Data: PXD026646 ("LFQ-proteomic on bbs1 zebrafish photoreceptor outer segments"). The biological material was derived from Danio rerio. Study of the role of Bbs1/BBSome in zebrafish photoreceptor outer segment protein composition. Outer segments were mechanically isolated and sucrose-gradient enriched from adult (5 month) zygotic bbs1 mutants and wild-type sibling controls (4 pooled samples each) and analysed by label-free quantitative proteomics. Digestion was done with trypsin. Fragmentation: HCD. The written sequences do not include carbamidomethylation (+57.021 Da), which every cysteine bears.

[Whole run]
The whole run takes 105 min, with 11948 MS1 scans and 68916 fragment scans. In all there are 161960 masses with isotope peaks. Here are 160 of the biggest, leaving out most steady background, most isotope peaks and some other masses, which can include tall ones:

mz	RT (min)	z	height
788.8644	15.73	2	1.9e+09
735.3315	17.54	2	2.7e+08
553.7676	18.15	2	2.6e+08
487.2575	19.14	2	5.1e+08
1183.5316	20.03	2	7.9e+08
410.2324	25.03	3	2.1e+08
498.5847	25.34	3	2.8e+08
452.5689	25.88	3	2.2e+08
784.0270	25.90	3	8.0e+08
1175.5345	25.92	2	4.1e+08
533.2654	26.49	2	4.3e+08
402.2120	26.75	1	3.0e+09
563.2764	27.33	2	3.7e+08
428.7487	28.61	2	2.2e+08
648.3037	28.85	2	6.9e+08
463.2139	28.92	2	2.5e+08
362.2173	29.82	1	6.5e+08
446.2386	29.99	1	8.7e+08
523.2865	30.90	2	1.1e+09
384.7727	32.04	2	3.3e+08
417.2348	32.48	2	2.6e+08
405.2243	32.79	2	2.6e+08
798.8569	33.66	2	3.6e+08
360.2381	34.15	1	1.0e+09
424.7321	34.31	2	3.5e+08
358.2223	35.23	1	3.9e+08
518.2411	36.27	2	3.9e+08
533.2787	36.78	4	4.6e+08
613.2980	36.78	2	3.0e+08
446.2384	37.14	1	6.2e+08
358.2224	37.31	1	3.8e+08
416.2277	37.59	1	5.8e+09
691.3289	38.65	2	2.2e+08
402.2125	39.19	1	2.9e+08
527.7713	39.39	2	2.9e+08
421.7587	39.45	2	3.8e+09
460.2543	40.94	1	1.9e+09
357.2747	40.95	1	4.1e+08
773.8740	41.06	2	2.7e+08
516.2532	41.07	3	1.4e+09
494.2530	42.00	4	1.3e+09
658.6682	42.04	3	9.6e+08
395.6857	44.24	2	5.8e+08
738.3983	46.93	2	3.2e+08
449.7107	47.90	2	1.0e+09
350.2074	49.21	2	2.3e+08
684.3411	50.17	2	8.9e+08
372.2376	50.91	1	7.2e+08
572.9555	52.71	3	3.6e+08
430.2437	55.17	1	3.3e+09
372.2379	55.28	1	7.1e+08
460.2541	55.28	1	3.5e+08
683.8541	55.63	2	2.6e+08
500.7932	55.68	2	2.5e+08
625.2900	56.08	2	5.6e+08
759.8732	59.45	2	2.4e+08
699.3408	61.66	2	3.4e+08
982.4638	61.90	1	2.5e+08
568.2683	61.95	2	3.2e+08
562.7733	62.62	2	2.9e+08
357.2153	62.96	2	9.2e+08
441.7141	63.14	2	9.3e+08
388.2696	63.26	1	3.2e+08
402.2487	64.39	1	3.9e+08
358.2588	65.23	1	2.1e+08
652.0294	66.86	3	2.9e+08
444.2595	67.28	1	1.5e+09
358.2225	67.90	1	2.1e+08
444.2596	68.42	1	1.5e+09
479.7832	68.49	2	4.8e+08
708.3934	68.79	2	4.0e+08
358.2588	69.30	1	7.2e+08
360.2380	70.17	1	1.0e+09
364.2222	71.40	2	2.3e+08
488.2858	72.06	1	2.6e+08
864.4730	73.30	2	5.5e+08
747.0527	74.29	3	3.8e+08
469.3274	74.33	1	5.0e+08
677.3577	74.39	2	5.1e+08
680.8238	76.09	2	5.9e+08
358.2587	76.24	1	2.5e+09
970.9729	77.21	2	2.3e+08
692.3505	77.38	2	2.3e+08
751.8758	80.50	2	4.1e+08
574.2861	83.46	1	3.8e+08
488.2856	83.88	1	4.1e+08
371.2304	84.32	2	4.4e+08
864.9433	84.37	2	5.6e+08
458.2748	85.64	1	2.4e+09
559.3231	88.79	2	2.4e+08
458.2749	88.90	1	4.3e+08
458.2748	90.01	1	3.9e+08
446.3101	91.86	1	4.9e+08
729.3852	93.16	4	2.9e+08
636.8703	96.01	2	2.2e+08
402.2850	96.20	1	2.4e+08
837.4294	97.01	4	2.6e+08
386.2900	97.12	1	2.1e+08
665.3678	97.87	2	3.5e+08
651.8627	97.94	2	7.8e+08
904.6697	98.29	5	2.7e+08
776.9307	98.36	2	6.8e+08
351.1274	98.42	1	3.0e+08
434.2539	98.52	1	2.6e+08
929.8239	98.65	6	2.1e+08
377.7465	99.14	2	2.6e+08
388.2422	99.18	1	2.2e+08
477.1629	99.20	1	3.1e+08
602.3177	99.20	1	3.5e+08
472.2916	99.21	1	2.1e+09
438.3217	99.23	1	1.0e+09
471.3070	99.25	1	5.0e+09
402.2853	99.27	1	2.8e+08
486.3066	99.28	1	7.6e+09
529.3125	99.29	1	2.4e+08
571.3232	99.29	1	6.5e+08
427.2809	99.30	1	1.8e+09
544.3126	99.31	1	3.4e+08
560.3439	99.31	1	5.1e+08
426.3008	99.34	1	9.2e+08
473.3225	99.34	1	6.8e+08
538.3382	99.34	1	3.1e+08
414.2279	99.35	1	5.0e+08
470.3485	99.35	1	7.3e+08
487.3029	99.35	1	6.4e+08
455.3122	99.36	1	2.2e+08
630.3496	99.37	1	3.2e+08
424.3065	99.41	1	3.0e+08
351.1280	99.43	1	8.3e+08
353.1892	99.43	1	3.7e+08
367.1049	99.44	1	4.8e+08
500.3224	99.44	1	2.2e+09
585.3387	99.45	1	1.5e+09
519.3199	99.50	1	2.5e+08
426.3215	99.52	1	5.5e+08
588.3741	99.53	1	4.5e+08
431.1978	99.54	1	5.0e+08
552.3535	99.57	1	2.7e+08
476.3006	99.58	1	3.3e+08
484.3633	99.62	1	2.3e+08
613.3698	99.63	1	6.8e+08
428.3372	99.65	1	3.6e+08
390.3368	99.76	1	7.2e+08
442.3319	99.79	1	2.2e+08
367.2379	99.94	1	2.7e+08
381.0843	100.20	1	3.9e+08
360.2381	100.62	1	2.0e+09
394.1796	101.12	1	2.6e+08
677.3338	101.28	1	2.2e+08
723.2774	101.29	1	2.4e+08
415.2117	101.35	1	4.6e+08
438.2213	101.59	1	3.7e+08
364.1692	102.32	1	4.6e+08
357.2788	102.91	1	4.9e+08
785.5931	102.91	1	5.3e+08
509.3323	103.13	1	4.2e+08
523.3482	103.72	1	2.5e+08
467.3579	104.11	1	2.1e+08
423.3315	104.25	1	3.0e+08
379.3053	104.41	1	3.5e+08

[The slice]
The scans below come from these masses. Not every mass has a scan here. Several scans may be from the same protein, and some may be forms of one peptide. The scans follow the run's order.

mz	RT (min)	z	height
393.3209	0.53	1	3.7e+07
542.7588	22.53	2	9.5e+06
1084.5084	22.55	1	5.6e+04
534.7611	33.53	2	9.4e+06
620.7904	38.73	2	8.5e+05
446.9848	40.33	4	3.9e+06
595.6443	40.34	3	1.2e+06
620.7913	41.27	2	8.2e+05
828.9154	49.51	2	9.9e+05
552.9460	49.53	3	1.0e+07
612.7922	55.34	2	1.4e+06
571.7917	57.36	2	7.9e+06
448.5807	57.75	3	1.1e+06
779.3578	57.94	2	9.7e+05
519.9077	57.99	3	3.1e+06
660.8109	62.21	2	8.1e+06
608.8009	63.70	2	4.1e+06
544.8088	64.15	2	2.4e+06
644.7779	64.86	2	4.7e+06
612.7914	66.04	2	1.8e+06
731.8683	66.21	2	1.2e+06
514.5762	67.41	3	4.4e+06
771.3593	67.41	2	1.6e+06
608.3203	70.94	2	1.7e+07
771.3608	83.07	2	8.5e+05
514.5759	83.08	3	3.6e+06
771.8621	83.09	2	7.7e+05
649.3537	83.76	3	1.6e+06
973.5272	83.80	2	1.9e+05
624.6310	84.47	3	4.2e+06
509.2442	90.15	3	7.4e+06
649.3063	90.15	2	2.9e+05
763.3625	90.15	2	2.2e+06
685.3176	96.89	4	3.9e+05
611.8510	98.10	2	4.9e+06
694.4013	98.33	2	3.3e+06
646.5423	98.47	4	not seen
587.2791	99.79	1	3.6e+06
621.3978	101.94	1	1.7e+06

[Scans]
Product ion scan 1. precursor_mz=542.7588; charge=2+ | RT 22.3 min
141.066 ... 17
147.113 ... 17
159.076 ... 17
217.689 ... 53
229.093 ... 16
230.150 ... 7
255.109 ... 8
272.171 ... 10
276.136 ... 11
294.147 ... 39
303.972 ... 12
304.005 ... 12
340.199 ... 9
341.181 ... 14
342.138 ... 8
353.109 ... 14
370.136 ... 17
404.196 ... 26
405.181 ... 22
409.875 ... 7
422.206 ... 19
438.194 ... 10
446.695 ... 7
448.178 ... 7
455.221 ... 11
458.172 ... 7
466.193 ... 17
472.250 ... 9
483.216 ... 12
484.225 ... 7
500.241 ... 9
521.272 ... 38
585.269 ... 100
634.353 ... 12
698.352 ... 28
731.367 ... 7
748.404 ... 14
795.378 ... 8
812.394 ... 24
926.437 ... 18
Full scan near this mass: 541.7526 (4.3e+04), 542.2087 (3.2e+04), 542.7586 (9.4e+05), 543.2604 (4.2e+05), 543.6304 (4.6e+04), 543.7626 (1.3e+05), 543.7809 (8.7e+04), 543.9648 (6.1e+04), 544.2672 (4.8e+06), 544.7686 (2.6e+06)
Putative peptide: GTNNLYQM[Oxidation]K
ID confidence: near certain
Ion assignments:
b2-H2O: 141.066
y1: 147.113
b2: 159.076
NN internal: 229.093
y2-CH4SO: 230.150
b3-H2O: 255.109
y2-H2O: 276.136
y2: 294.147
b4-NH3: 370.136
y3-H2O: 404.196
y3-NH3: 405.181
y3: 422.206
a5: 472.250
b5-NH3: 483.216
b5: 500.241
y4-CH4SO: 521.272
y4: 585.269
y5-CH4SO: 634.353
y5: 698.352
y6: 812.394
y7: 926.437

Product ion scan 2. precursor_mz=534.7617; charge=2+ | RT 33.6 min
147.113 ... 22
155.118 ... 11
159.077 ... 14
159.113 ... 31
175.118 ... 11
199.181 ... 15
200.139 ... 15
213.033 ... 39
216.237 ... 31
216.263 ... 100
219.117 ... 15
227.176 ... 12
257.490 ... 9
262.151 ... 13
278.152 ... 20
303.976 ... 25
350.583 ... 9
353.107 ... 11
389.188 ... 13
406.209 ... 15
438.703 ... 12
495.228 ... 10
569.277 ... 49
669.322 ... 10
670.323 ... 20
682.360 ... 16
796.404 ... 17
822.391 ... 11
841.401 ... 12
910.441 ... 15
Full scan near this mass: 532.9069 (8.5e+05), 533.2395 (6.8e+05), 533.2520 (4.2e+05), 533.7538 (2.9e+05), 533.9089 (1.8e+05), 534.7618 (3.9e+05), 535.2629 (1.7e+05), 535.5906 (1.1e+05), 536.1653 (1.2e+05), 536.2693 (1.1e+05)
Against scan 1, the neutral mass is about 15.99 Da lighter. Shared peaks include that scan's b2 and y1. Shifted by that mass: that scan's y2 to 278.152, y3 to 406.209, y4 to 569.277, y5 to 682.360, y6 to 796.404.
Putative peptide: GTNNLYQMK
ID confidence: near certain
Ion assignments:
y1: 147.113
b2: 159.077
y2: 278.152
y3-NH3: 389.188
y3: 406.209
y4: 569.277
y5: 682.360
y6: 796.404
y7: 910.441

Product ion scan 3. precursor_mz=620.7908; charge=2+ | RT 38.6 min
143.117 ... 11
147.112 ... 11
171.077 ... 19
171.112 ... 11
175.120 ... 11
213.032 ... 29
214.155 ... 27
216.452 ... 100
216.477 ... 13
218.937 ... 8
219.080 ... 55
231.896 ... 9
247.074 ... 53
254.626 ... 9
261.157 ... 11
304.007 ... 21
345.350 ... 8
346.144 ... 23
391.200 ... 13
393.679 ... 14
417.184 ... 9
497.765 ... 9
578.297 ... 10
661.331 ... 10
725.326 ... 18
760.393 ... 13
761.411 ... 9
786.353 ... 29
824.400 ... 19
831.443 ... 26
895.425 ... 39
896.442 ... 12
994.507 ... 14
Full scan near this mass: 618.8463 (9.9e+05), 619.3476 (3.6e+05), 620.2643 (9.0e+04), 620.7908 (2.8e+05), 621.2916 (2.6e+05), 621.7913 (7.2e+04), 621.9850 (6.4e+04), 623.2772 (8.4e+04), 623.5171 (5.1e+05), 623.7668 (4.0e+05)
Putative peptide: DMVAVM[Oxidation]M[Oxidation]AVNK
ID confidence: near certain
Ion assignments:
VA-CO internal: 143.117
y1: 147.112
VA internal: 171.112
a2: 219.080
b2: 247.074
y2: 261.157
b3: 346.144
b4: 417.184
y9++: 497.765
y5: 578.297
y6-CH4SO: 661.331
y6: 725.326
y7: 824.400
y8-CH4SO: 831.443
y8: 895.425
y9: 994.507

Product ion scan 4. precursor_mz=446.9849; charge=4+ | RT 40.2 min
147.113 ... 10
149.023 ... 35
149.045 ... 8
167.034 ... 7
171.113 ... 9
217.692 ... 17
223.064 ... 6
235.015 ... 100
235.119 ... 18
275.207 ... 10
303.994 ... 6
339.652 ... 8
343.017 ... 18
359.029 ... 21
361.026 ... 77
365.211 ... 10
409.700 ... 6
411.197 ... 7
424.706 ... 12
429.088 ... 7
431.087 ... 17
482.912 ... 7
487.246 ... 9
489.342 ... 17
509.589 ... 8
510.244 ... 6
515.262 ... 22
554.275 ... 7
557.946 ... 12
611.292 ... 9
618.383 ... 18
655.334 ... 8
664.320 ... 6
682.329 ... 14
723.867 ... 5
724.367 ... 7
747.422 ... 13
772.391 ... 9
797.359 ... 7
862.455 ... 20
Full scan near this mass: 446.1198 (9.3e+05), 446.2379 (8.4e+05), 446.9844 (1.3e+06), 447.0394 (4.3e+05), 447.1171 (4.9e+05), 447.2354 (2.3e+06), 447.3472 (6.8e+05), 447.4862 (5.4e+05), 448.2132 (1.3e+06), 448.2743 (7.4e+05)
Putative peptide: IGAPHFTAQDEETLKK
ID confidence: near certain
Ion assignments:
y1: 147.113
b2: 171.113
y2: 275.207
y6-H2O++: 365.211
y12+++: 482.912
y8-NH3++: 487.246
y4: 489.342
y13+++: 515.262
PHFTA internal: 554.275
y15+++: 557.946
y5: 618.383
y11++: 655.334
PHFTAQ internal: 682.329
y12++: 723.867
b7: 724.367
y6: 747.422
y13++: 772.391
y7: 862.455

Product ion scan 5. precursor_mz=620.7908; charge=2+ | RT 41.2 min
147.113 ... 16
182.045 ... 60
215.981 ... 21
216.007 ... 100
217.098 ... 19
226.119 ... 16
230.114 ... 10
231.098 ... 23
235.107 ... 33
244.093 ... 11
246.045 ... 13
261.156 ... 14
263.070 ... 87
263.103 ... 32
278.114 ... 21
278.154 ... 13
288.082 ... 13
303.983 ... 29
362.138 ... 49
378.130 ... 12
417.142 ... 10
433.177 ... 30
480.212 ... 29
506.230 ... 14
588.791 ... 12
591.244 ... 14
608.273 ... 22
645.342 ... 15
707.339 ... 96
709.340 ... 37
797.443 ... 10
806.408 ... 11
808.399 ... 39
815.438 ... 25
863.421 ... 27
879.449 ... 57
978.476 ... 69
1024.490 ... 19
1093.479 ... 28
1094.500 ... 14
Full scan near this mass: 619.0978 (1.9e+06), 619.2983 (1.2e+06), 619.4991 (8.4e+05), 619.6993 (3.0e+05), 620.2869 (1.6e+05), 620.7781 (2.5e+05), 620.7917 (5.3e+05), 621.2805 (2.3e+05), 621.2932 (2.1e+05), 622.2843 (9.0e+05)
Putative peptide: DM[Oxidation]VAVMM[Oxidation]AVNK
ID confidence: toss-up
Other contenders: DM[Oxidation]VAVM[Oxidation]MAVNK - toss-up
These differ only in where the modification sits.
Ion assignments under the best match:
y1: 147.113
y2: 261.156
b2: 263.070
b3: 362.138
b4: 433.177
prec-CH4SO++: 588.791
y6-CH4SO: 645.342
y6: 709.340
y7: 808.399
y8: 879.449
Probable second peptide in the scan: FDDGVVQSDMK, charge 2, m/z 620.78; its peaks: b2 263.103, y2 278.154, b3 378.130, y4 480.212, y5 608.273, y6 707.339, y7 806.408, y10 1093.479

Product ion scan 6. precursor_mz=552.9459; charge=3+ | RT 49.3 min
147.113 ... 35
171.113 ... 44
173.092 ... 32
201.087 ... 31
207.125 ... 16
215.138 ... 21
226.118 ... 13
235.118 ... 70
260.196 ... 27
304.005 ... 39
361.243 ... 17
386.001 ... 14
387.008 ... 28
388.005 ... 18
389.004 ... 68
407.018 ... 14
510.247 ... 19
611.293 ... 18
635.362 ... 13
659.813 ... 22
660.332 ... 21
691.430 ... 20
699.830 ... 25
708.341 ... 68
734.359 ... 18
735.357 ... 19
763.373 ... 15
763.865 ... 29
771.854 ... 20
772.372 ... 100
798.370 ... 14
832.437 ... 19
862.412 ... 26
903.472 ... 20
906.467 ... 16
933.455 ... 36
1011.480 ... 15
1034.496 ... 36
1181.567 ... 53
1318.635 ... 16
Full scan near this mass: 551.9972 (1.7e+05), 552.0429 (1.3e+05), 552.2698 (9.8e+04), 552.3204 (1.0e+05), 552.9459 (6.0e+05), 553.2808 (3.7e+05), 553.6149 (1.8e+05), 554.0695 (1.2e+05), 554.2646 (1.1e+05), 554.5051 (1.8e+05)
Relative to scan 4, the neutral mass is about 128.09 Da lighter. Shared peaks include that scan's b2 and y1. Moved by the same mass, divided by the ion's charge: scan 4's y4 to 361.243 (y3 here), y7 to 734.359 (y6 here), y12++ to 659.813 (y11++ here), y13++ to 708.341 (y12++ here).
Putative peptide: IGAPHFTAQDEETLK
ID confidence: near certain
Ion assignments:
y1: 147.113
b2: 171.113
TA internal: 173.092
PH-CO internal: 207.125
TL internal: 215.138
GAP internal: 226.118
PH internal: 235.118
y2: 260.196
y3: 361.243
y11++: 659.813
y12-NH3++: 699.830
y12++: 708.341
y6: 734.359
y13-NH3++: 735.357
y14-H2O++: 763.373
y14-NH3++: 763.865
y14++: 772.372
y7: 862.412
y8: 933.455
y9: 1034.496
y10: 1181.567
y11: 1318.635

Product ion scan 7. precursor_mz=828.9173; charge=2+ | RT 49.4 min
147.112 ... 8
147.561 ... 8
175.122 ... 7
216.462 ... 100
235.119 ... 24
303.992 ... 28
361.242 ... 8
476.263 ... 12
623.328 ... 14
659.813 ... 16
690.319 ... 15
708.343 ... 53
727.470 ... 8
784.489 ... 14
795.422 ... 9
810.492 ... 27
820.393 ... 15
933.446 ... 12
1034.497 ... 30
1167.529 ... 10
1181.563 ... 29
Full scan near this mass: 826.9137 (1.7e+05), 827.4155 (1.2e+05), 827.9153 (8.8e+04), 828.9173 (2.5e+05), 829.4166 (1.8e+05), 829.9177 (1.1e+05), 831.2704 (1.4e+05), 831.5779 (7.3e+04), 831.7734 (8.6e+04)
The same neutral mass as scan 6, in a different charge state and at about the same time. The peaks in common include scan 6's y1, y3, y8, y9, y10, y11++ and y12++.
Putative peptide: IGAPHFTAQDEETLK
ID confidence: near certain
Ion assignments:
y1: 147.112
PH internal: 235.119
y3: 361.242
b5: 476.263
b6: 623.328
y11++: 659.813
b13-H2O++: 690.319
y12++: 708.343
b8: 795.422
prec-NH3++: 820.393
y8: 933.446
y9: 1034.497
b11: 1167.529
y10: 1181.563

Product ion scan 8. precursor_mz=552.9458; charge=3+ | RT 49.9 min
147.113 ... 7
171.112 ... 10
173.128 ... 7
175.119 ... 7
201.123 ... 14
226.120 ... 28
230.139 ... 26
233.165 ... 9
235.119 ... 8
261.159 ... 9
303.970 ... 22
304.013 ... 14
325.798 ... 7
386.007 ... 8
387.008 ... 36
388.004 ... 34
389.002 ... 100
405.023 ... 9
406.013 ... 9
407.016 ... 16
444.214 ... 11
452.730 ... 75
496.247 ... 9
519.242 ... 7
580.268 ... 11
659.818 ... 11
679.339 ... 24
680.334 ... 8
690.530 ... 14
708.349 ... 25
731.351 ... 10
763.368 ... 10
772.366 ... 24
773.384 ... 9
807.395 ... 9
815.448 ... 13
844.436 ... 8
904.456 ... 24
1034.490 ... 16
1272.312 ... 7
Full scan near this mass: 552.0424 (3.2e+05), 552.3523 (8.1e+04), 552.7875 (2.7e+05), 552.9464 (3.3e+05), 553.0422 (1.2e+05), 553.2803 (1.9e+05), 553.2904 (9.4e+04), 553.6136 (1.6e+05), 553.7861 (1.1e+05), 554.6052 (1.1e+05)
The same precursor as scan 6. Recurring here: scan 6's b2, y1, y9, y11++, y12++ and y14++.
Putative peptide: IGAPHFTAQDEETLK
ID confidence: very likely
Ion assignments:
y1: 147.113
b2: 171.112
y13+++: 496.247
y11++: 659.818
y12++: 708.349
y14-H2O++: 763.368
y14++: 772.366
y9: 1034.490

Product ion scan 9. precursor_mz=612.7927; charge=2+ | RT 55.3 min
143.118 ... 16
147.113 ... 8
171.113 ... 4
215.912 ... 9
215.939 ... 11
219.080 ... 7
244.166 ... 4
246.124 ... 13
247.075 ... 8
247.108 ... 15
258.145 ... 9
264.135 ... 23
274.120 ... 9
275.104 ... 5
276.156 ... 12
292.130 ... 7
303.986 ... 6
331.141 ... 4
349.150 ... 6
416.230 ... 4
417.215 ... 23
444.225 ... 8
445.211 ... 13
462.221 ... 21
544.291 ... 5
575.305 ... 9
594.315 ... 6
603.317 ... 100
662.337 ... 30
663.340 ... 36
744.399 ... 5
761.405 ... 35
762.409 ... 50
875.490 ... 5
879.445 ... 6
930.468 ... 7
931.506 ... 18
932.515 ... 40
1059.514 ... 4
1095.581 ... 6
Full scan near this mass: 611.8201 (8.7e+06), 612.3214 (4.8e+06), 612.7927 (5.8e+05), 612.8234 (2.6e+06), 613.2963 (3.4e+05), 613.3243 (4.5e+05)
Compared with scan 3, this peptide measures about 16.00 Da lighter. Recurring here: that scan's b2 and y1. Moved by the same mass: scan 3's y8 to 879.445.
Putative peptide: DMVAVM[Oxidation]MAVNK
ID confidence: likely
Other contenders: DMVAVMM[Oxidation]AVNK - long shot
These differ only in where the modification sits.
Ion assignments under the best match:
y1: 147.113
a2: 219.080
b2: 247.075
y8: 879.445
Probable second peptide in the scan: QYGIVSIGEEK, charge 2, m/z 611.82; its peaks: y2 276.156, b2 292.130, b3 349.150, y4 462.221, y5 575.305, y6 662.337, y7 761.405, y9 931.506

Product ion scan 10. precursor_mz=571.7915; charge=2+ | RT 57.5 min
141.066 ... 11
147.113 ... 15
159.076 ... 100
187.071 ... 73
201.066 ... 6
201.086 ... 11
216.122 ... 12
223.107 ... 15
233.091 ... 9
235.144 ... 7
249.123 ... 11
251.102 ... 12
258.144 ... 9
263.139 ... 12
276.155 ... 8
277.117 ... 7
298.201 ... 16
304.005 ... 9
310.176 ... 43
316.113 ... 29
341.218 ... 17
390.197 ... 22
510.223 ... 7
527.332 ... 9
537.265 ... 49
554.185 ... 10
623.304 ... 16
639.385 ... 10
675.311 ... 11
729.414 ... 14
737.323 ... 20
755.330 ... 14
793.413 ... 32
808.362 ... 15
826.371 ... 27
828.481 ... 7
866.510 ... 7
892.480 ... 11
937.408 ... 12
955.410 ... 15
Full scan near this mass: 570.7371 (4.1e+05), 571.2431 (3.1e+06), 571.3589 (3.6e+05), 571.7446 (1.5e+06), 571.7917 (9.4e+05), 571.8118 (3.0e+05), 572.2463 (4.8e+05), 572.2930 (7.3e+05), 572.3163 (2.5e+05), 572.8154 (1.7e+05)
Putative peptide: YSVGLLDM[Oxidation]TK
ID confidence: near certain
Ion assignments:
y1: 147.113
a2: 223.107
b2-H2O: 233.091
b2: 251.102
y4: 510.223
y5: 623.304
y7-CH4SO: 729.414
y7: 793.413
y8-CH4SO: 828.481
y8: 892.480

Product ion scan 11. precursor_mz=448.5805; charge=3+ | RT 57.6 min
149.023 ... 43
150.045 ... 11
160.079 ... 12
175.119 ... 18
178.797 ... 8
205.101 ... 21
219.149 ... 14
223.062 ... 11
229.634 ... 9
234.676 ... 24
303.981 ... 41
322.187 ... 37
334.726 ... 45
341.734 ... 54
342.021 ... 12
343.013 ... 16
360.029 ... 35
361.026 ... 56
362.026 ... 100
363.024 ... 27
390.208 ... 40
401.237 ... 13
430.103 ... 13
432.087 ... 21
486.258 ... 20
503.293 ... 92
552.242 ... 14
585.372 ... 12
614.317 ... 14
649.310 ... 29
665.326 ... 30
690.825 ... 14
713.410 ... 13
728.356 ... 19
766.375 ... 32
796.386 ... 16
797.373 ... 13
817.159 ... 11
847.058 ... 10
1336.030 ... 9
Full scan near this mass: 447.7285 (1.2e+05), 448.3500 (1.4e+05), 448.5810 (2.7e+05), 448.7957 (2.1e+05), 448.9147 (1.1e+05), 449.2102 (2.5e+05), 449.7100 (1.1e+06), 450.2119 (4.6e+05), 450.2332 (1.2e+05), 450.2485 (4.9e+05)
Putative peptide: KDEIQNILNTR
ID confidence: very likely
Ion assignments:
y1: 175.119
y3: 390.208
b4: 486.258
y4: 503.293
b5: 614.317
b6: 728.356

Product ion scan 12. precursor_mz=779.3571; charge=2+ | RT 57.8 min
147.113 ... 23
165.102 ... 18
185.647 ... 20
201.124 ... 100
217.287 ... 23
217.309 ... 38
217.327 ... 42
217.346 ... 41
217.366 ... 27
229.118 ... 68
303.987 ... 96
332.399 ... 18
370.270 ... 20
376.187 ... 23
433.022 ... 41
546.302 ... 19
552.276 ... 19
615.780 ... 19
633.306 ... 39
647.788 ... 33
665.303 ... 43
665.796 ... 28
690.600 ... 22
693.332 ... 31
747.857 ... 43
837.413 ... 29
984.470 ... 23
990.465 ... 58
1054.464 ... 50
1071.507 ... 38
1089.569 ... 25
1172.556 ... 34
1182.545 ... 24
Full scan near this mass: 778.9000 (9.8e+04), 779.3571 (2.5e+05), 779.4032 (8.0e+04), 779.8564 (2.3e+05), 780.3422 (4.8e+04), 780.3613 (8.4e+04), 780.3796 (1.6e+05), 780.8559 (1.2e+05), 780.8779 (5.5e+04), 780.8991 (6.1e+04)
Putative peptide: DIFQDM[Oxidation]VM[Oxidation]YHVK
ID confidence: near certain
Ion assignments:
y1: 147.113
a2: 201.124
b2: 229.118
b3: 376.187
y4: 546.302
y10-CH4SO++: 633.306
y10++: 665.303
y5: 693.332
y8-CH4SO: 990.465
y8: 1054.464
y9: 1182.545

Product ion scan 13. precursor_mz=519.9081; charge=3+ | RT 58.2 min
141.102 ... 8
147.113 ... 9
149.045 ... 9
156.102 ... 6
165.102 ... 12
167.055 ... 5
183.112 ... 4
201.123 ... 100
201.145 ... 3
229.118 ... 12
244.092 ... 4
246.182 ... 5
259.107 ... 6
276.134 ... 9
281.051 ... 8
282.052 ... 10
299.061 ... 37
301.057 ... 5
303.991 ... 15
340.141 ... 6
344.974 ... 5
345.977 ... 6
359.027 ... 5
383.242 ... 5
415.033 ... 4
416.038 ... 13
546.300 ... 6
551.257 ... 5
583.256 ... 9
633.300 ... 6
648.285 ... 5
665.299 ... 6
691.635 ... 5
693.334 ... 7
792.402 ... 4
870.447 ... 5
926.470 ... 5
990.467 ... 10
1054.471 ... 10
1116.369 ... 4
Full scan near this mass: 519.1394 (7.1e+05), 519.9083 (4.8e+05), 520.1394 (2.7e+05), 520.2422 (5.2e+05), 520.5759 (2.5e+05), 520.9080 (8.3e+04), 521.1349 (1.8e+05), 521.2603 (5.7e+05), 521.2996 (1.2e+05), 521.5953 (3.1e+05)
Same neutral mass as scan 12, at another charge and at about the same time. The peaks in common include that scan's b2, y1, y4, y5, y8 and y10++.
Putative peptide: DIFQDM[Oxidation]VM[Oxidation]YHVK
ID confidence: near certain
Ion assignments:
y1: 147.113
a2: 201.123
b2: 229.118
QD internal: 244.092
y2: 246.182
FQ internal: 276.134
y3: 383.242
y4: 546.300
y9-NH3++: 583.256
y10-CH4SO++: 633.300
y10++: 665.299
y5: 693.334
y6: 792.402
y8-CH4SO: 990.467
y8: 1054.471

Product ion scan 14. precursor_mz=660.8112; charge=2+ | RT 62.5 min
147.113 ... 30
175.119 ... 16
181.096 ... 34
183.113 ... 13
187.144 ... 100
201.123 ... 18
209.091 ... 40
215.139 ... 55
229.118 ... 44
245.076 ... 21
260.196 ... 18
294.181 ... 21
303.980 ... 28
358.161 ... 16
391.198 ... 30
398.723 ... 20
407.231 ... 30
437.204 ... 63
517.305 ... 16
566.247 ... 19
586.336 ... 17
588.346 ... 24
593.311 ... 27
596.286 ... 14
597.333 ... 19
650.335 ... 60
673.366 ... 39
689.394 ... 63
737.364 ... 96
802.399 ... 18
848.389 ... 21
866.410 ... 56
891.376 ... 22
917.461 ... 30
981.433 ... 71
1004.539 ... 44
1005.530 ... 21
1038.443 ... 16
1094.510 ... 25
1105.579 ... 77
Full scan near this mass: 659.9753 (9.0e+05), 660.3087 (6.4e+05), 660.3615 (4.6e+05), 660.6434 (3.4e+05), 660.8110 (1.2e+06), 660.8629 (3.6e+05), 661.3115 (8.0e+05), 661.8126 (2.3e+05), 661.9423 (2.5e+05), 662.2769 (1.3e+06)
Putative peptide: EPLDESGWM[Oxidation]IK
ID confidence: near certain
Ion assignments:
y1: 147.113
LD-CO internal: 201.123
b2-H2O: 209.091
LD internal: 229.118
DE internal: 245.076
y2: 260.196
LDE internal: 358.161
y3: 407.231
b4-H2O: 437.204
b5-H2O: 566.247
y5-CH4SO: 586.336
y4: 593.311
y10++: 596.286
y5: 650.335
y6-CH4SO: 673.366
y6: 737.364
y7-H2O: 848.389
y7: 866.410
y8: 981.433
y9: 1094.510

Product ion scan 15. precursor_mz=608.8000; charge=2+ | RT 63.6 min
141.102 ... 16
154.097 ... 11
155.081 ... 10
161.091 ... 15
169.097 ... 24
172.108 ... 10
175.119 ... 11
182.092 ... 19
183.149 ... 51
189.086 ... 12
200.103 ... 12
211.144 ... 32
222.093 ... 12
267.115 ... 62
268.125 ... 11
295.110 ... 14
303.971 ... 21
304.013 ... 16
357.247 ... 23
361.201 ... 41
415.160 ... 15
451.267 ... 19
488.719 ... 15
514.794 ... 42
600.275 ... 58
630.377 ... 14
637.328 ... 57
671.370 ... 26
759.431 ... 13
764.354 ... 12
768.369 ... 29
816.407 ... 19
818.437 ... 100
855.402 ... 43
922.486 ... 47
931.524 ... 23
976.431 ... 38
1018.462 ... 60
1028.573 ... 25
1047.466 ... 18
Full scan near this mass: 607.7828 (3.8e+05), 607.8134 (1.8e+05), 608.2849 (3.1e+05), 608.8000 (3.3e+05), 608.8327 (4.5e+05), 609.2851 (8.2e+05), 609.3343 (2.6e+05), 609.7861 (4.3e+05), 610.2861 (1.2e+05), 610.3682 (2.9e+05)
Putative peptide: MYYELGVVDK
ID confidence: very likely
Ion assignments:
a2: 267.115
b2: 295.110
prec-NH3++: 600.275
y6: 630.377
y7: 759.431
y8: 922.486
Probable second peptide in the scan: QAYSMADYLR, charge 2, m/z 609.28; its peaks: y1 175.119, b2 200.103, y3 451.267, y5 637.328, y6 768.369, y7 855.402, y8 1018.462

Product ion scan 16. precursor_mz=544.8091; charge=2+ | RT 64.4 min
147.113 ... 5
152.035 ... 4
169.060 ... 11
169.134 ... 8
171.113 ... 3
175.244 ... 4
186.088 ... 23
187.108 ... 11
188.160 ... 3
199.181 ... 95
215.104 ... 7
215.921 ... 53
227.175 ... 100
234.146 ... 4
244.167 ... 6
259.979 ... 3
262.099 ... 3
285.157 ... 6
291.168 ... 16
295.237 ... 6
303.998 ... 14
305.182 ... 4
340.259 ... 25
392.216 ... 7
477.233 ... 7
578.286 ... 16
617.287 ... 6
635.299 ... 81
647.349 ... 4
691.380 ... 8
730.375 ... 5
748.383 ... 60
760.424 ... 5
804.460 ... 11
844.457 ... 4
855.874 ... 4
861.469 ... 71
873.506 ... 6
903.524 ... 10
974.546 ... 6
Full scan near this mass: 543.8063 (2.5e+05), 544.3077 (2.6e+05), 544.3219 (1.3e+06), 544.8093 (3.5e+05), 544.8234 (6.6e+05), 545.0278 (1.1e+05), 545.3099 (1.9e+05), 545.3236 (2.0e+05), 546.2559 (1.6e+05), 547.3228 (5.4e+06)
Putative peptide: GQVLLWSASK
ID confidence: very likely
Ion assignments:
y1: 147.113
b2-NH3: 169.060
b2: 186.088
y2: 234.146
b3: 285.157
y3: 305.182
y4: 392.216
y5: 578.286
y6: 691.380
y7: 804.460
y8: 903.524

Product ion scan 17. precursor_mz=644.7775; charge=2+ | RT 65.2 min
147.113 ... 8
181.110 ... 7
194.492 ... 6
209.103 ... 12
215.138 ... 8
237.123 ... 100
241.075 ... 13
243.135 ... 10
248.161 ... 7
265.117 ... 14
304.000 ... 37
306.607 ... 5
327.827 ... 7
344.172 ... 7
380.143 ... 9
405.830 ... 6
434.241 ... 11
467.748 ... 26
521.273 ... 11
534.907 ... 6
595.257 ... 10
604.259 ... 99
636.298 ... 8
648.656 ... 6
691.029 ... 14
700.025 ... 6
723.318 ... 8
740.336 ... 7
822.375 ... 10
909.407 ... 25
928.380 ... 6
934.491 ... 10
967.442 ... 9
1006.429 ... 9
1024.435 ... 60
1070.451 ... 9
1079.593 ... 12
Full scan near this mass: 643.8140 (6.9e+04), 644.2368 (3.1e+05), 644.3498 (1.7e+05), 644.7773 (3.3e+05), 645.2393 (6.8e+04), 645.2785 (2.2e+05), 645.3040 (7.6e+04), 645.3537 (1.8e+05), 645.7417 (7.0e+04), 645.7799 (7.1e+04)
Putative peptide: TYDSWDSWTK
ID confidence: near certain
Ion assignments:
y1: 147.113
a2: 237.123
y2: 248.161
b2: 265.117
b3: 380.143
y3: 434.241
y4: 521.273
y5: 636.298
y6: 822.375
y7: 909.407
y8-H2O: 1006.429
y8: 1024.435

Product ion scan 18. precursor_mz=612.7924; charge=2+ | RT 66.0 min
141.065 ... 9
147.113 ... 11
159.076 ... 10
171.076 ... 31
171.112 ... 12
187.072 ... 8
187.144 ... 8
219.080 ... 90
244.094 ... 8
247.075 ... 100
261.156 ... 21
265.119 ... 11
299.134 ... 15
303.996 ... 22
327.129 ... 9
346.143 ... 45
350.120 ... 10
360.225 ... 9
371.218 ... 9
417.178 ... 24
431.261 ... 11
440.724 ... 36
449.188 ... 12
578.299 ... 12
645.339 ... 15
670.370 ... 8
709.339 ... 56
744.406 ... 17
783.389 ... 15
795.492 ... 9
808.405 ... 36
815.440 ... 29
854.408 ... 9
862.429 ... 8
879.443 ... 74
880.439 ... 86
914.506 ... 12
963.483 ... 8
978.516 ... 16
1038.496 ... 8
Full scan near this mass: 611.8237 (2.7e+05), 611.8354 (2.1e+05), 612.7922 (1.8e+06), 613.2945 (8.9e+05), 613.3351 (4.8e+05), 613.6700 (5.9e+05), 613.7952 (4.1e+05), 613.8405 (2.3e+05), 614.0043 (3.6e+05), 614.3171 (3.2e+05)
Compared with scan 3, this peptide measures about 16.00 Da lighter. Recurring here: scan 3's b2, b3, b4, y1, y2 and y5. Shifted by that mass: that scan's y6 to 709.339, y7 to 808.405, y8 to 879.443, y9 to 978.516.
Putative peptide: DMVAVMM[Oxidation]AVNK
ID confidence: very likely
Ion assignments:
y1: 147.113
VA internal: 171.112
a2: 219.080
b2: 247.075
y2: 261.156
b3: 346.143
MM[Oxidation]A internal: 350.120
y3: 360.225
b4: 417.178
y4: 431.261
AVMM[Oxidation] internal: 449.188
y5: 578.299
y6-CH4SO: 645.339
y6: 709.339
y7-CH4SO: 744.406
y7: 808.405
y8-CH4SO: 815.440
y8: 879.443
y9: 978.516

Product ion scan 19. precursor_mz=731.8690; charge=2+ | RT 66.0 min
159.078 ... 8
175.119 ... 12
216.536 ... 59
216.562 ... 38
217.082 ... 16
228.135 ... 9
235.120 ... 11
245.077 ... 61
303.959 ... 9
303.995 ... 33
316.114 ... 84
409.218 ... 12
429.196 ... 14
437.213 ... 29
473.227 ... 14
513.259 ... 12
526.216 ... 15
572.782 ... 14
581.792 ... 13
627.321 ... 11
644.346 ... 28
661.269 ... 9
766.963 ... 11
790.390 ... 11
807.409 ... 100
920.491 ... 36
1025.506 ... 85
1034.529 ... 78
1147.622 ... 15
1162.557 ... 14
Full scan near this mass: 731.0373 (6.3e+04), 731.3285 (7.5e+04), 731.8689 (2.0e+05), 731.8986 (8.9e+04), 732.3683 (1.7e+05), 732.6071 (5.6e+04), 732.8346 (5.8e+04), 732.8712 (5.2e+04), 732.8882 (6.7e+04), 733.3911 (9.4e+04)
Putative peptide: DEALNIYQNLNR
ID confidence: near certain
Ion assignments:
y1: 175.119
a2: 217.082
LN internal: 228.135
b2: 245.077
b3: 316.114
b4: 429.196
b5-NH3: 526.216
y5-NH3: 627.321
y5: 644.346
y6-NH3: 790.390
y6: 807.409
y7: 920.491
y8: 1034.529
y9: 1147.622

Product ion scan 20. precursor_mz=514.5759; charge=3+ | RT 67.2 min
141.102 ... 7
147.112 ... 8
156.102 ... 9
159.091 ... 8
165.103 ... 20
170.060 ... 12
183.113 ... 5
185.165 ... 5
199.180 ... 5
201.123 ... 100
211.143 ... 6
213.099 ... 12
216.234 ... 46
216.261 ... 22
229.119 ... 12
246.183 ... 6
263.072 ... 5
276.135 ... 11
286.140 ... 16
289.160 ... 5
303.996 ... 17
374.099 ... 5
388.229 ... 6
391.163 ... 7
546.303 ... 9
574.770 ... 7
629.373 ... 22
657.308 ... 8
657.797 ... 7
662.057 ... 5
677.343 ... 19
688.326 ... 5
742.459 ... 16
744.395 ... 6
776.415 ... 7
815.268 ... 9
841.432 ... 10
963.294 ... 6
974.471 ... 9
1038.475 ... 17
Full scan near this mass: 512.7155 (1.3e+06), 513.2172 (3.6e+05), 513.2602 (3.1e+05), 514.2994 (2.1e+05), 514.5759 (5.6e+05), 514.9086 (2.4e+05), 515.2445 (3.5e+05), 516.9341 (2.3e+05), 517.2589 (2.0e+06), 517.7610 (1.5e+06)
Relative to scan 12, the neutral mass is about 15.99 Da lighter. The peaks in common include that scan's b2, y1 and y4. Shifted by that mass, divided by the ion's charge: scan 12's y5 to 677.343, y8 to 1038.475, y10++ to 657.308.
Putative peptide: DIFQDM[Oxidation]VMYHVK
ID confidence: near certain
Ion assignments:
y1: 147.112
a2: 201.123
b2: 229.119
y2: 246.183
FQD internal: 391.163
y4: 546.303
y9-H2O++: 574.770
y10++: 657.308
y5: 677.343
y6: 776.415
y8: 1038.475

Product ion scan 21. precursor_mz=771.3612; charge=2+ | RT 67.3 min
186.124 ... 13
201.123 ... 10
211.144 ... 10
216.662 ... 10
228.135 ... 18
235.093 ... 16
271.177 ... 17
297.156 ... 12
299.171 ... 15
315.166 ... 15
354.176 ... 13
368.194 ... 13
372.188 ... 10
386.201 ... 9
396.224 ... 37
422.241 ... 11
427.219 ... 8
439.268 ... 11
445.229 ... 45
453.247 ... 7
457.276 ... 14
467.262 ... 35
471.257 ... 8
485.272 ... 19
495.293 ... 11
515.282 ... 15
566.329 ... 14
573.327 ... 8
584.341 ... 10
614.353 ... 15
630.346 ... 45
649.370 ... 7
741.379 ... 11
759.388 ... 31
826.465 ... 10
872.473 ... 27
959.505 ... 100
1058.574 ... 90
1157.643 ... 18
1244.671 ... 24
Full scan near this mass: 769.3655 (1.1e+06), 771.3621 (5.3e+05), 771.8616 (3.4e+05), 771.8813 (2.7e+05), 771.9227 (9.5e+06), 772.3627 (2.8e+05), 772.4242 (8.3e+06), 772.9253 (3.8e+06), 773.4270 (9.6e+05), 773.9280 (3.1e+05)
Putative peptide: DIFQDM[Oxidation]VMYHVK
ID confidence: toss-up
Other contenders: DIFQDMVM[Oxidation]YHVK - long shot
These differ only in where the modification sits.
Ion assignments under the best match:
a2: 201.123
y6-NH3: 759.388
Probable second peptide in the scan: LGGASVVSLEGKPLTD, charge 2, m/z 771.92; its peaks: b3 228.135, y2 235.093, b4 299.171, b5 386.201, y4 445.229, b6 485.272, y5 573.327, b7 584.341, y6 630.346, y8 872.473, y9 959.505, y10 1058.574, y11 1157.643, y12 1244.671

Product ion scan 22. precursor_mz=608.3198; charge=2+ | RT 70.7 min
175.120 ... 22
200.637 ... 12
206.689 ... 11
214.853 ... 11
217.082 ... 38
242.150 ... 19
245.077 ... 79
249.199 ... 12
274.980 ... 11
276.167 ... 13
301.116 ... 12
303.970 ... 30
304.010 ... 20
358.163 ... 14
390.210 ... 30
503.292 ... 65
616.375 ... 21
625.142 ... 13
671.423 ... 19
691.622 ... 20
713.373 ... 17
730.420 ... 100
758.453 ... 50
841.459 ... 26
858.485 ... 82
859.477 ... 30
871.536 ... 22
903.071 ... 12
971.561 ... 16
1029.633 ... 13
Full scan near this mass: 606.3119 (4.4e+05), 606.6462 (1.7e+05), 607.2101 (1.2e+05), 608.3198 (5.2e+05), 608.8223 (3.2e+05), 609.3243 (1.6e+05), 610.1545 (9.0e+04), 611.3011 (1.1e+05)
Relative to scan 11, this peptide measures about 128.09 Da lighter. The peaks in common include that scan's y1, y3 and y4. Moved by the same mass: that scan's b4 to 358.163 (b3 here).
Putative peptide: DEIQNILNTR
ID confidence: near certain
Ion assignments:
y1: 175.120
a2: 217.082
IQ internal: 242.150
b2: 245.077
y2: 276.167
b3: 358.163
y3: 390.210
y4: 503.292
y5: 616.375
y6: 730.420
y7-NH3: 841.459
y7: 858.485
y8: 971.561

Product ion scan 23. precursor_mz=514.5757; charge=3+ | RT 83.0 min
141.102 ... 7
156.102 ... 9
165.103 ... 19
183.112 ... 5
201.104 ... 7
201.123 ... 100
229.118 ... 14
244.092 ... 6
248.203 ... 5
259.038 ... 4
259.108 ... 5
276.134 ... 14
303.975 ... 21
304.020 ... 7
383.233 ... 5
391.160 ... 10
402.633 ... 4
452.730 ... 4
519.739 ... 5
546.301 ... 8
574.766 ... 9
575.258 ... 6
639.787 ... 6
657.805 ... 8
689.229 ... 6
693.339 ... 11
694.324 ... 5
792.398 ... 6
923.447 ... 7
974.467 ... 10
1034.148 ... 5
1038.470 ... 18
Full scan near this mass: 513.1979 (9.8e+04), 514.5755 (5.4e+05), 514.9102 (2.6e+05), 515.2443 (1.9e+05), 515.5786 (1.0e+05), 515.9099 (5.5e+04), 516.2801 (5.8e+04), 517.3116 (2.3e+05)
The same precursor as scan 20, but 16 min later. A modification may sit on another residue here, which would move the fragments between the two sites. The peaks in common include that scan's b2, y4 and y8.
Putative peptide: DIFQDMVM[Oxidation]YHVK
ID confidence: near certain
Ion assignments:
a2: 201.123
b2: 229.118
QD internal: 244.092
FQ internal: 276.134
y3: 383.233
FQD internal: 391.160
y8++: 519.739
y4: 546.301
y9-H2O++: 574.766
y9-NH3++: 575.258
y5: 693.339
y6: 792.398
y7: 923.447
y8-CH4SO: 974.467
y8: 1038.470

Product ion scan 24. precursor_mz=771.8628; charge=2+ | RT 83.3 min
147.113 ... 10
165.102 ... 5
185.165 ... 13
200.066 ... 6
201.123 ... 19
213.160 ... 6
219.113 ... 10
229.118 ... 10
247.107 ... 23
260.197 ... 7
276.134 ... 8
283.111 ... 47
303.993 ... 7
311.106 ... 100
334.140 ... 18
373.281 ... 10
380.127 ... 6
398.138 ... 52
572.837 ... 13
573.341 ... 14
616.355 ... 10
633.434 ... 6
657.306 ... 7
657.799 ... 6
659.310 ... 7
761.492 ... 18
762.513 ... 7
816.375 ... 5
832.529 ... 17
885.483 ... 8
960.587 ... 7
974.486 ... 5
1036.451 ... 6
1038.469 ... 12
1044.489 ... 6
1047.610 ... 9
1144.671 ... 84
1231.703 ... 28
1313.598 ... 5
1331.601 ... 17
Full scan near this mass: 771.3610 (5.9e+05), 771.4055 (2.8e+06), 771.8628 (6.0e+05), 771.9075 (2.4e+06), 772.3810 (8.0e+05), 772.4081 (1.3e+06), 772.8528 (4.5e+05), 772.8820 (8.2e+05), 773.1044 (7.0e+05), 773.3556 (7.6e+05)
Putative peptide: DIFQDM[Oxidation]VMYHVK isolated at M+1
ID confidence: long shot
Other contenders: DIFQDMVM[Oxidation]YHVK isolated at M+1 - long shot
These differ only in where the modification sits.
Ion assignments under the best match:
y1: 147.113
a2: 201.123
b2: 229.118
y10++: 657.306
y8: 1038.469
y10: 1313.598
b11-CH4SO: 1331.601

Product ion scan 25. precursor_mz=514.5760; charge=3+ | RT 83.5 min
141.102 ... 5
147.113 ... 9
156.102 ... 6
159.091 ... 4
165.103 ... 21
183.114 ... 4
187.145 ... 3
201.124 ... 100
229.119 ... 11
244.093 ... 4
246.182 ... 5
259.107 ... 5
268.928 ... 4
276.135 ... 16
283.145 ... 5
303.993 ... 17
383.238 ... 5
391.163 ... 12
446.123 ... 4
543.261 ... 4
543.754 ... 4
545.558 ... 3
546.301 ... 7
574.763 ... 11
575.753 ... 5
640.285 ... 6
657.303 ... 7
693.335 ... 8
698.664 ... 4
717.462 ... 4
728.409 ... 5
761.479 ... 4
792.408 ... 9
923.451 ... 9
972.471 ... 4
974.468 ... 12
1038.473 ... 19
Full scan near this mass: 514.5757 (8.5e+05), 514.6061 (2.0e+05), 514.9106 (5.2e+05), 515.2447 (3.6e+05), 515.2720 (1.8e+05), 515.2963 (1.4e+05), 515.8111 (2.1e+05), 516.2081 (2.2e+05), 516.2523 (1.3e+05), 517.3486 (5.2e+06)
Same precursor as scan 20, but 16 min later. A modification may sit on another residue here, which would move the fragments between the two sites. The peaks in common include scan 20's b2, y1, y2, y4, y8 and y10++.
Putative peptide: DIFQDMVM[Oxidation]YHVK
ID confidence: near certain
Ion assignments:
y1: 147.113
a2: 201.124
b2: 229.119
QD internal: 244.093
y2: 246.182
FQ internal: 276.135
y3: 383.238
FQD internal: 391.163
y4: 546.301
y9-H2O++: 574.763
y10++: 657.303
y5: 693.335
y6-CH4SO: 728.409
y6: 792.408
y7: 923.451
y8: 1038.473

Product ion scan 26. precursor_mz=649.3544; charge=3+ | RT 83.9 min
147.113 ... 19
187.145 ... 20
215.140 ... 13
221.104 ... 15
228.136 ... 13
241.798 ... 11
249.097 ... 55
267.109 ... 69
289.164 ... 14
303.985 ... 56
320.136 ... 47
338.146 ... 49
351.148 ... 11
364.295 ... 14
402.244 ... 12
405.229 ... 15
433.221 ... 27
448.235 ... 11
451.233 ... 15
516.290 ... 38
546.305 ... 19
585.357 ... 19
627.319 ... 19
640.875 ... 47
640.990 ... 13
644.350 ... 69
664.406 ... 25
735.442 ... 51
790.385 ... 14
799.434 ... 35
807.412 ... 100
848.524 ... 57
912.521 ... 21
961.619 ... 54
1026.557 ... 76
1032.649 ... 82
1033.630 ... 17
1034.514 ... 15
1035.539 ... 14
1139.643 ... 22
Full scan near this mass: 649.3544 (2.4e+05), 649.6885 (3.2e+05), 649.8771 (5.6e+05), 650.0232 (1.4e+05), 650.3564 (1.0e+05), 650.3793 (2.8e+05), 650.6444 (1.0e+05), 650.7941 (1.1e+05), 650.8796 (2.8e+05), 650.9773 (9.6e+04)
Against scan 19, the neutral mass is about 483.32 Da heavier. Shared peaks include scan 19's y5 and y6. Shifted by that mass: that scan's b3 to 799.434 (b7 here), b4 to 912.521 (b8 here).
Putative peptide: TLLRDEALNIYQNLNR
ID confidence: near certain
Ion assignments:
a2: 187.145
b2: 215.140
y2: 289.164
y3: 402.244
y4: 516.290
y5-NH3: 627.319
y5: 644.350
y6-NH3: 790.385
b7: 799.434
y6: 807.412
b8: 912.521
b9: 1026.557
b10: 1139.643
Probable second peptide in the scan: EHALLAFTLGVK, charge 2, m/z 649.88; its peaks: y1 147.113, b2 267.109, b3 338.146, b4 451.233, y6 664.406, y7 735.442, y8 848.524, y10 1032.649

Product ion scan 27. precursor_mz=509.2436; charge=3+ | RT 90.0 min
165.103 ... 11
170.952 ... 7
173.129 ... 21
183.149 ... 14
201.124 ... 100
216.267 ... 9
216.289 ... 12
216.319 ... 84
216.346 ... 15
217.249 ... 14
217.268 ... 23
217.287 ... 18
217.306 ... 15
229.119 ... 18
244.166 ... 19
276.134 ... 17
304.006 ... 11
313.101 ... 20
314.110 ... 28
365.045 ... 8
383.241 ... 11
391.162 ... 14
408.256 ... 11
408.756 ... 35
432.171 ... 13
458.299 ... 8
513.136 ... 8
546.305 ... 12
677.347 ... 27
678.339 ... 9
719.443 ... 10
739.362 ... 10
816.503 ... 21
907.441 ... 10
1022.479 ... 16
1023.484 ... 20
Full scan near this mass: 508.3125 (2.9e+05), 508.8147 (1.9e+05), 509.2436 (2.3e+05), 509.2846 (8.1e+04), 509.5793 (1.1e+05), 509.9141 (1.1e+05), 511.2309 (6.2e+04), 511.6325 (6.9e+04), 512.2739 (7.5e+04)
Compared with scan 23, this peptide measures about 16.00 Da lighter. The peaks in common include that scan's b2, y3 and y4. Moved by the same mass: that scan's y5 to 677.347, y8 to 1022.479.
Putative peptide: DIFQDMVMYHVK
ID confidence: near certain
Ion assignments:
a2: 201.124
b2: 229.119
y3: 383.241
FQD internal: 391.162
MYH internal: 432.171
y4: 546.305
y5: 677.347
y8: 1022.479
y8 isotope: 1023.484

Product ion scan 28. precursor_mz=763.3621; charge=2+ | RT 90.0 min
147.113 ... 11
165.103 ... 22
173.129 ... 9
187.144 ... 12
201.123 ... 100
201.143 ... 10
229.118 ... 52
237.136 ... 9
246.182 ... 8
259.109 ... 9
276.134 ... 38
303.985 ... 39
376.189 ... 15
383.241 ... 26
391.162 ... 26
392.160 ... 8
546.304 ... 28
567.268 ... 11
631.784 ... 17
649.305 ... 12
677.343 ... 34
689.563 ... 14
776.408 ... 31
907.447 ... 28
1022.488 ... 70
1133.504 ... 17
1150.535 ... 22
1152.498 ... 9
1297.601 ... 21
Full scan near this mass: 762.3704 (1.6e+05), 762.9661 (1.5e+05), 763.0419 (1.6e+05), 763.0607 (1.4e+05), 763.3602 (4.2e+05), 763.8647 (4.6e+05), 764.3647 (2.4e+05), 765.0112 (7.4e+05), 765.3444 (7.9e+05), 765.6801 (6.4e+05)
The same neutral mass as scan 27, in a different charge state and at about the same time. Recurring here: scan 27's b2, y3, y4, y5 and y8.
Putative peptide: DIFQDMVMYHVK
ID confidence: near certain
Ion assignments:
y1: 147.113
a2: 201.123
b2: 229.118
HV internal: 237.136
y2: 246.182
FQ internal: 276.134
b3: 376.189
y3: 383.241
FQD internal: 391.162
y4: 546.304
y9-NH3++: 567.268
y10++: 649.305
y5: 677.343
y6: 776.408
y7: 907.447
y8: 1022.488
y9-NH3: 1133.504
y9: 1150.535
y10: 1297.601

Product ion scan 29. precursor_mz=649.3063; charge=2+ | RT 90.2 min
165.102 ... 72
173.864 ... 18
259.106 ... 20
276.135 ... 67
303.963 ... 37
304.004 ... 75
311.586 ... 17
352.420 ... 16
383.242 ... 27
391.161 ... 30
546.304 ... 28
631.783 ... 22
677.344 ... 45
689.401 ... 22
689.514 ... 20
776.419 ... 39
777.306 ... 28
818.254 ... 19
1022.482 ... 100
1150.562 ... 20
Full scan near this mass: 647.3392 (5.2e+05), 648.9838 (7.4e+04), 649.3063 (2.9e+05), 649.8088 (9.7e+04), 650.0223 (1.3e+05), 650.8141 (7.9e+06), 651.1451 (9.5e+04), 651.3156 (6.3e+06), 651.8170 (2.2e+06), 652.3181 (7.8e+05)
Compared with scan 27, this peptide measures about 228.11 Da lighter. The two peak together, so the shorter may have broken off the longer in the ion source. The peaks in common include scan 27's y3, y4, y5 and y8.
Putative peptide: FQDMVMYHVK
ID confidence: near certain
Ion assignments:
b2-NH3: 259.106
b2: 276.135
y3: 383.242
b3: 391.161
y4: 546.304
y5: 677.344
y6: 776.419
y8: 1022.482

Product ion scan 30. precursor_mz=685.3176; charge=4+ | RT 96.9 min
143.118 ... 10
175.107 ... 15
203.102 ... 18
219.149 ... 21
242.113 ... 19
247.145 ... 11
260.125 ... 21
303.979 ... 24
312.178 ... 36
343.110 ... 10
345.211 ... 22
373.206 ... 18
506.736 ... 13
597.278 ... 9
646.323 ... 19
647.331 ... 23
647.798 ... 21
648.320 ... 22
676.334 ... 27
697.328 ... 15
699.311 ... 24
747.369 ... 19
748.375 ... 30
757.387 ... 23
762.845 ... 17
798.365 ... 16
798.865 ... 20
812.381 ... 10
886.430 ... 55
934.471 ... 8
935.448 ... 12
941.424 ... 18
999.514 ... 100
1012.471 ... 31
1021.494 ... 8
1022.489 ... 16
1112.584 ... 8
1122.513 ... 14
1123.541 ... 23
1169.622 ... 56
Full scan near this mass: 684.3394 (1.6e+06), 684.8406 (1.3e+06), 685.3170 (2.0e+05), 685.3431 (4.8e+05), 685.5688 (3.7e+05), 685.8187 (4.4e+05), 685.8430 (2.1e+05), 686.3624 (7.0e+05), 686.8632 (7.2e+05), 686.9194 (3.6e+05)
Putative peptide: RYYTDLEAMAMVTAGLCHDIDHR
ID confidence: near certain
Ion assignments:
y2: 312.178
b8++: 506.736
y10++: 597.278
y11++: 647.798
y12++: 697.328
b5: 699.311
y13++: 762.845
y14++: 798.365
y14++ isotope: 798.865
b6: 812.381
b7: 941.424
b8: 1012.471
y9: 1122.513

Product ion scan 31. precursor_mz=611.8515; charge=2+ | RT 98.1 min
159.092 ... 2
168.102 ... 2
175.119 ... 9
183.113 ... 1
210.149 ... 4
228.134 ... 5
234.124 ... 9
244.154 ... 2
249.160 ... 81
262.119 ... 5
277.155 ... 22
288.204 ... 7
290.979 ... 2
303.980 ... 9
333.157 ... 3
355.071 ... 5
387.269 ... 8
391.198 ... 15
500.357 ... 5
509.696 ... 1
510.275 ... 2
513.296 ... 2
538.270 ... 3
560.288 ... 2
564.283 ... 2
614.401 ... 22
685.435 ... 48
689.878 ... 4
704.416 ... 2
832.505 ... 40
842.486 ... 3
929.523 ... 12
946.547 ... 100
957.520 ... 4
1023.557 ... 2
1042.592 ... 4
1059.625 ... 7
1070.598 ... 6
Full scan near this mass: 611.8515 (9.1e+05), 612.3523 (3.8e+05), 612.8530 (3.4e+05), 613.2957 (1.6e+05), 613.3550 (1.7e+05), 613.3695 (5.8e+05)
Putative peptide: YLNFANLVLR
ID confidence: near certain
Ion assignments:
y1: 175.119
LN internal: 228.134
NF-CO internal: 234.124
a2: 249.160
NF internal: 262.119
b2: 277.155
y2: 288.204
NFA internal: 333.157
y3: 387.269
b3: 391.198
y4: 500.357
a4: 510.275
b4: 538.270
y5: 614.401
y6: 685.435
y7: 832.505
y8-NH3: 929.523
y8: 946.547
y9: 1059.625

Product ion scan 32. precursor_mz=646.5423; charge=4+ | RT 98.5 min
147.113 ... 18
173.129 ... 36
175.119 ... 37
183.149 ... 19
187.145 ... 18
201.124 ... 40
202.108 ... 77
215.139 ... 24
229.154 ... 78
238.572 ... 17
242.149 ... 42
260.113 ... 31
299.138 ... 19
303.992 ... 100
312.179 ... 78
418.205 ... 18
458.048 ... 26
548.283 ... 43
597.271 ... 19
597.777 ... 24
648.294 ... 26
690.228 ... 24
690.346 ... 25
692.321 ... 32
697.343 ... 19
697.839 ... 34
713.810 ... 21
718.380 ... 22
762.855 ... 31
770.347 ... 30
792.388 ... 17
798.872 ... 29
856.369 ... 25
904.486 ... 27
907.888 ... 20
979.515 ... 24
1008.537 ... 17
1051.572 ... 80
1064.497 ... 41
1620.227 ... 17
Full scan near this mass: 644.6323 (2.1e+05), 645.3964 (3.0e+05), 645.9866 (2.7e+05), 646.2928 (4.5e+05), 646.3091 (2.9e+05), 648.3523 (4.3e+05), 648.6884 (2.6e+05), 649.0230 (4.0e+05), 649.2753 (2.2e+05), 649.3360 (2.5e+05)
Putative peptide: YYTDLEAMAMVTAGLCHDIDHR isolated at M+1
ID confidence: very likely
Ion assignments:
y1: 175.119
a2: 299.138
y2: 312.179
y10++: 597.271
y10++ isotope: 597.777
y12++: 697.343
y12++ isotope: 697.839
y13++: 762.855
y6: 792.388
b7: 856.369

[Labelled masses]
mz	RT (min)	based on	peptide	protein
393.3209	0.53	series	probably a PEG-type polymer or detergent, one of a series with steps of C2H4O	-
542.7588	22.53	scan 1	GTNNLYQM[Oxidation]K	pde6a
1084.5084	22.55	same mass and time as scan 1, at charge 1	GTNNLYQM[Oxidation]K	pde6a
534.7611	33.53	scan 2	GTNNLYQMK	pde6a
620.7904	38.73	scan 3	DMVAVM[Oxidation]M[Oxidation]AVNK	pde6a
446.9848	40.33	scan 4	IGAPHFTAQDEETLKK	pde6a
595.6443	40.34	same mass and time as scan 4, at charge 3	IGAPHFTAQDEETLKK	pde6a
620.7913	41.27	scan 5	DM[Oxidation]VAVMM[Oxidation]AVNK (site uncertain)	pde6a
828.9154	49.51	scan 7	IGAPHFTAQDEETLK	pde6a
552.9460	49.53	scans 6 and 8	IGAPHFTAQDEETLK	pde6a
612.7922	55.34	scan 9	DMVAVM[Oxidation]MAVNK (site uncertain)	pde6a
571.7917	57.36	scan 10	YSVGLLDM[Oxidation]TK	pde6a
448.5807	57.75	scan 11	KDEIQNILNTR	pde6a
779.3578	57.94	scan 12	DIFQDM[Oxidation]VM[Oxidation]YHVK	pde6a
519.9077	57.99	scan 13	DIFQDM[Oxidation]VM[Oxidation]YHVK	pde6a
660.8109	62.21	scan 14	EPLDESGWM[Oxidation]IK	pde6a
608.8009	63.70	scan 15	MYYELGVVDK	pde6a
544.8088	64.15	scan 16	GQVLLWSASK	pde6a
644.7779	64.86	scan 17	TYDSWDSWTK	pde6a
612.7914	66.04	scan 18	DMVAVMM[Oxidation]AVNK	pde6a
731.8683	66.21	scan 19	DEALNIYQNLNR	pde6a
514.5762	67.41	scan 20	DIFQDM[Oxidation]VMYHVK	pde6a
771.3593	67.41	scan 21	DIFQDM[Oxidation]VMYHVK (only a guess)	pde6a, if the peptide is right
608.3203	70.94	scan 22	DEIQNILNTR	pde6a
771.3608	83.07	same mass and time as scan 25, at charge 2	DIFQDMVM[Oxidation]YHVK	pde6a
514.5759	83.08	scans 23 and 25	DIFQDMVM[Oxidation]YHVK	pde6a
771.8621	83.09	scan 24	DIFQDM[Oxidation]VMYHVK isolated at M+1 (only a guess)	pde6a, if the peptide is right
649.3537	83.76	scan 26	TLLRDEALNIYQNLNR	pde6a
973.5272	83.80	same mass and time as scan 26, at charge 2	TLLRDEALNIYQNLNR	pde6a
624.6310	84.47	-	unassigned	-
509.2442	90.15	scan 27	DIFQDMVMYHVK	pde6a
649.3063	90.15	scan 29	FQDMVMYHVK	pde6a
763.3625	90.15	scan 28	DIFQDMVMYHVK	pde6a
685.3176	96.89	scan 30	RYYTDLEAMAMVTAGLCHDIDHR	pde6a
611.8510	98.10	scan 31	YLNFANLVLR	pde6a
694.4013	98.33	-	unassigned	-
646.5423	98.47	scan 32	YYTDLEAMAMVTAGLCHDIDHR isolated at M+1	pde6a
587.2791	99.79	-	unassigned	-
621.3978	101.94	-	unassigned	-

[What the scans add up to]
- Scans 1, 2, 3, 4, 5, 6, 7, 8, 9, 10, 11, 12, 13, 14, 15, 16, 17, 18, 19, 20, 22, 23, 25, 26, 27, 28, 29, 30, 31 and 32: 18 peptides of Phosphodiesterase (pde6a, Q800E7). These scans cover residues 188-224, 239-248, 276-285, 374-384, 449-460, 463-473, 526-535, 583-614, 638-653 and 691-700 of its 858 residues. Scans 21 and 24 may belong here too.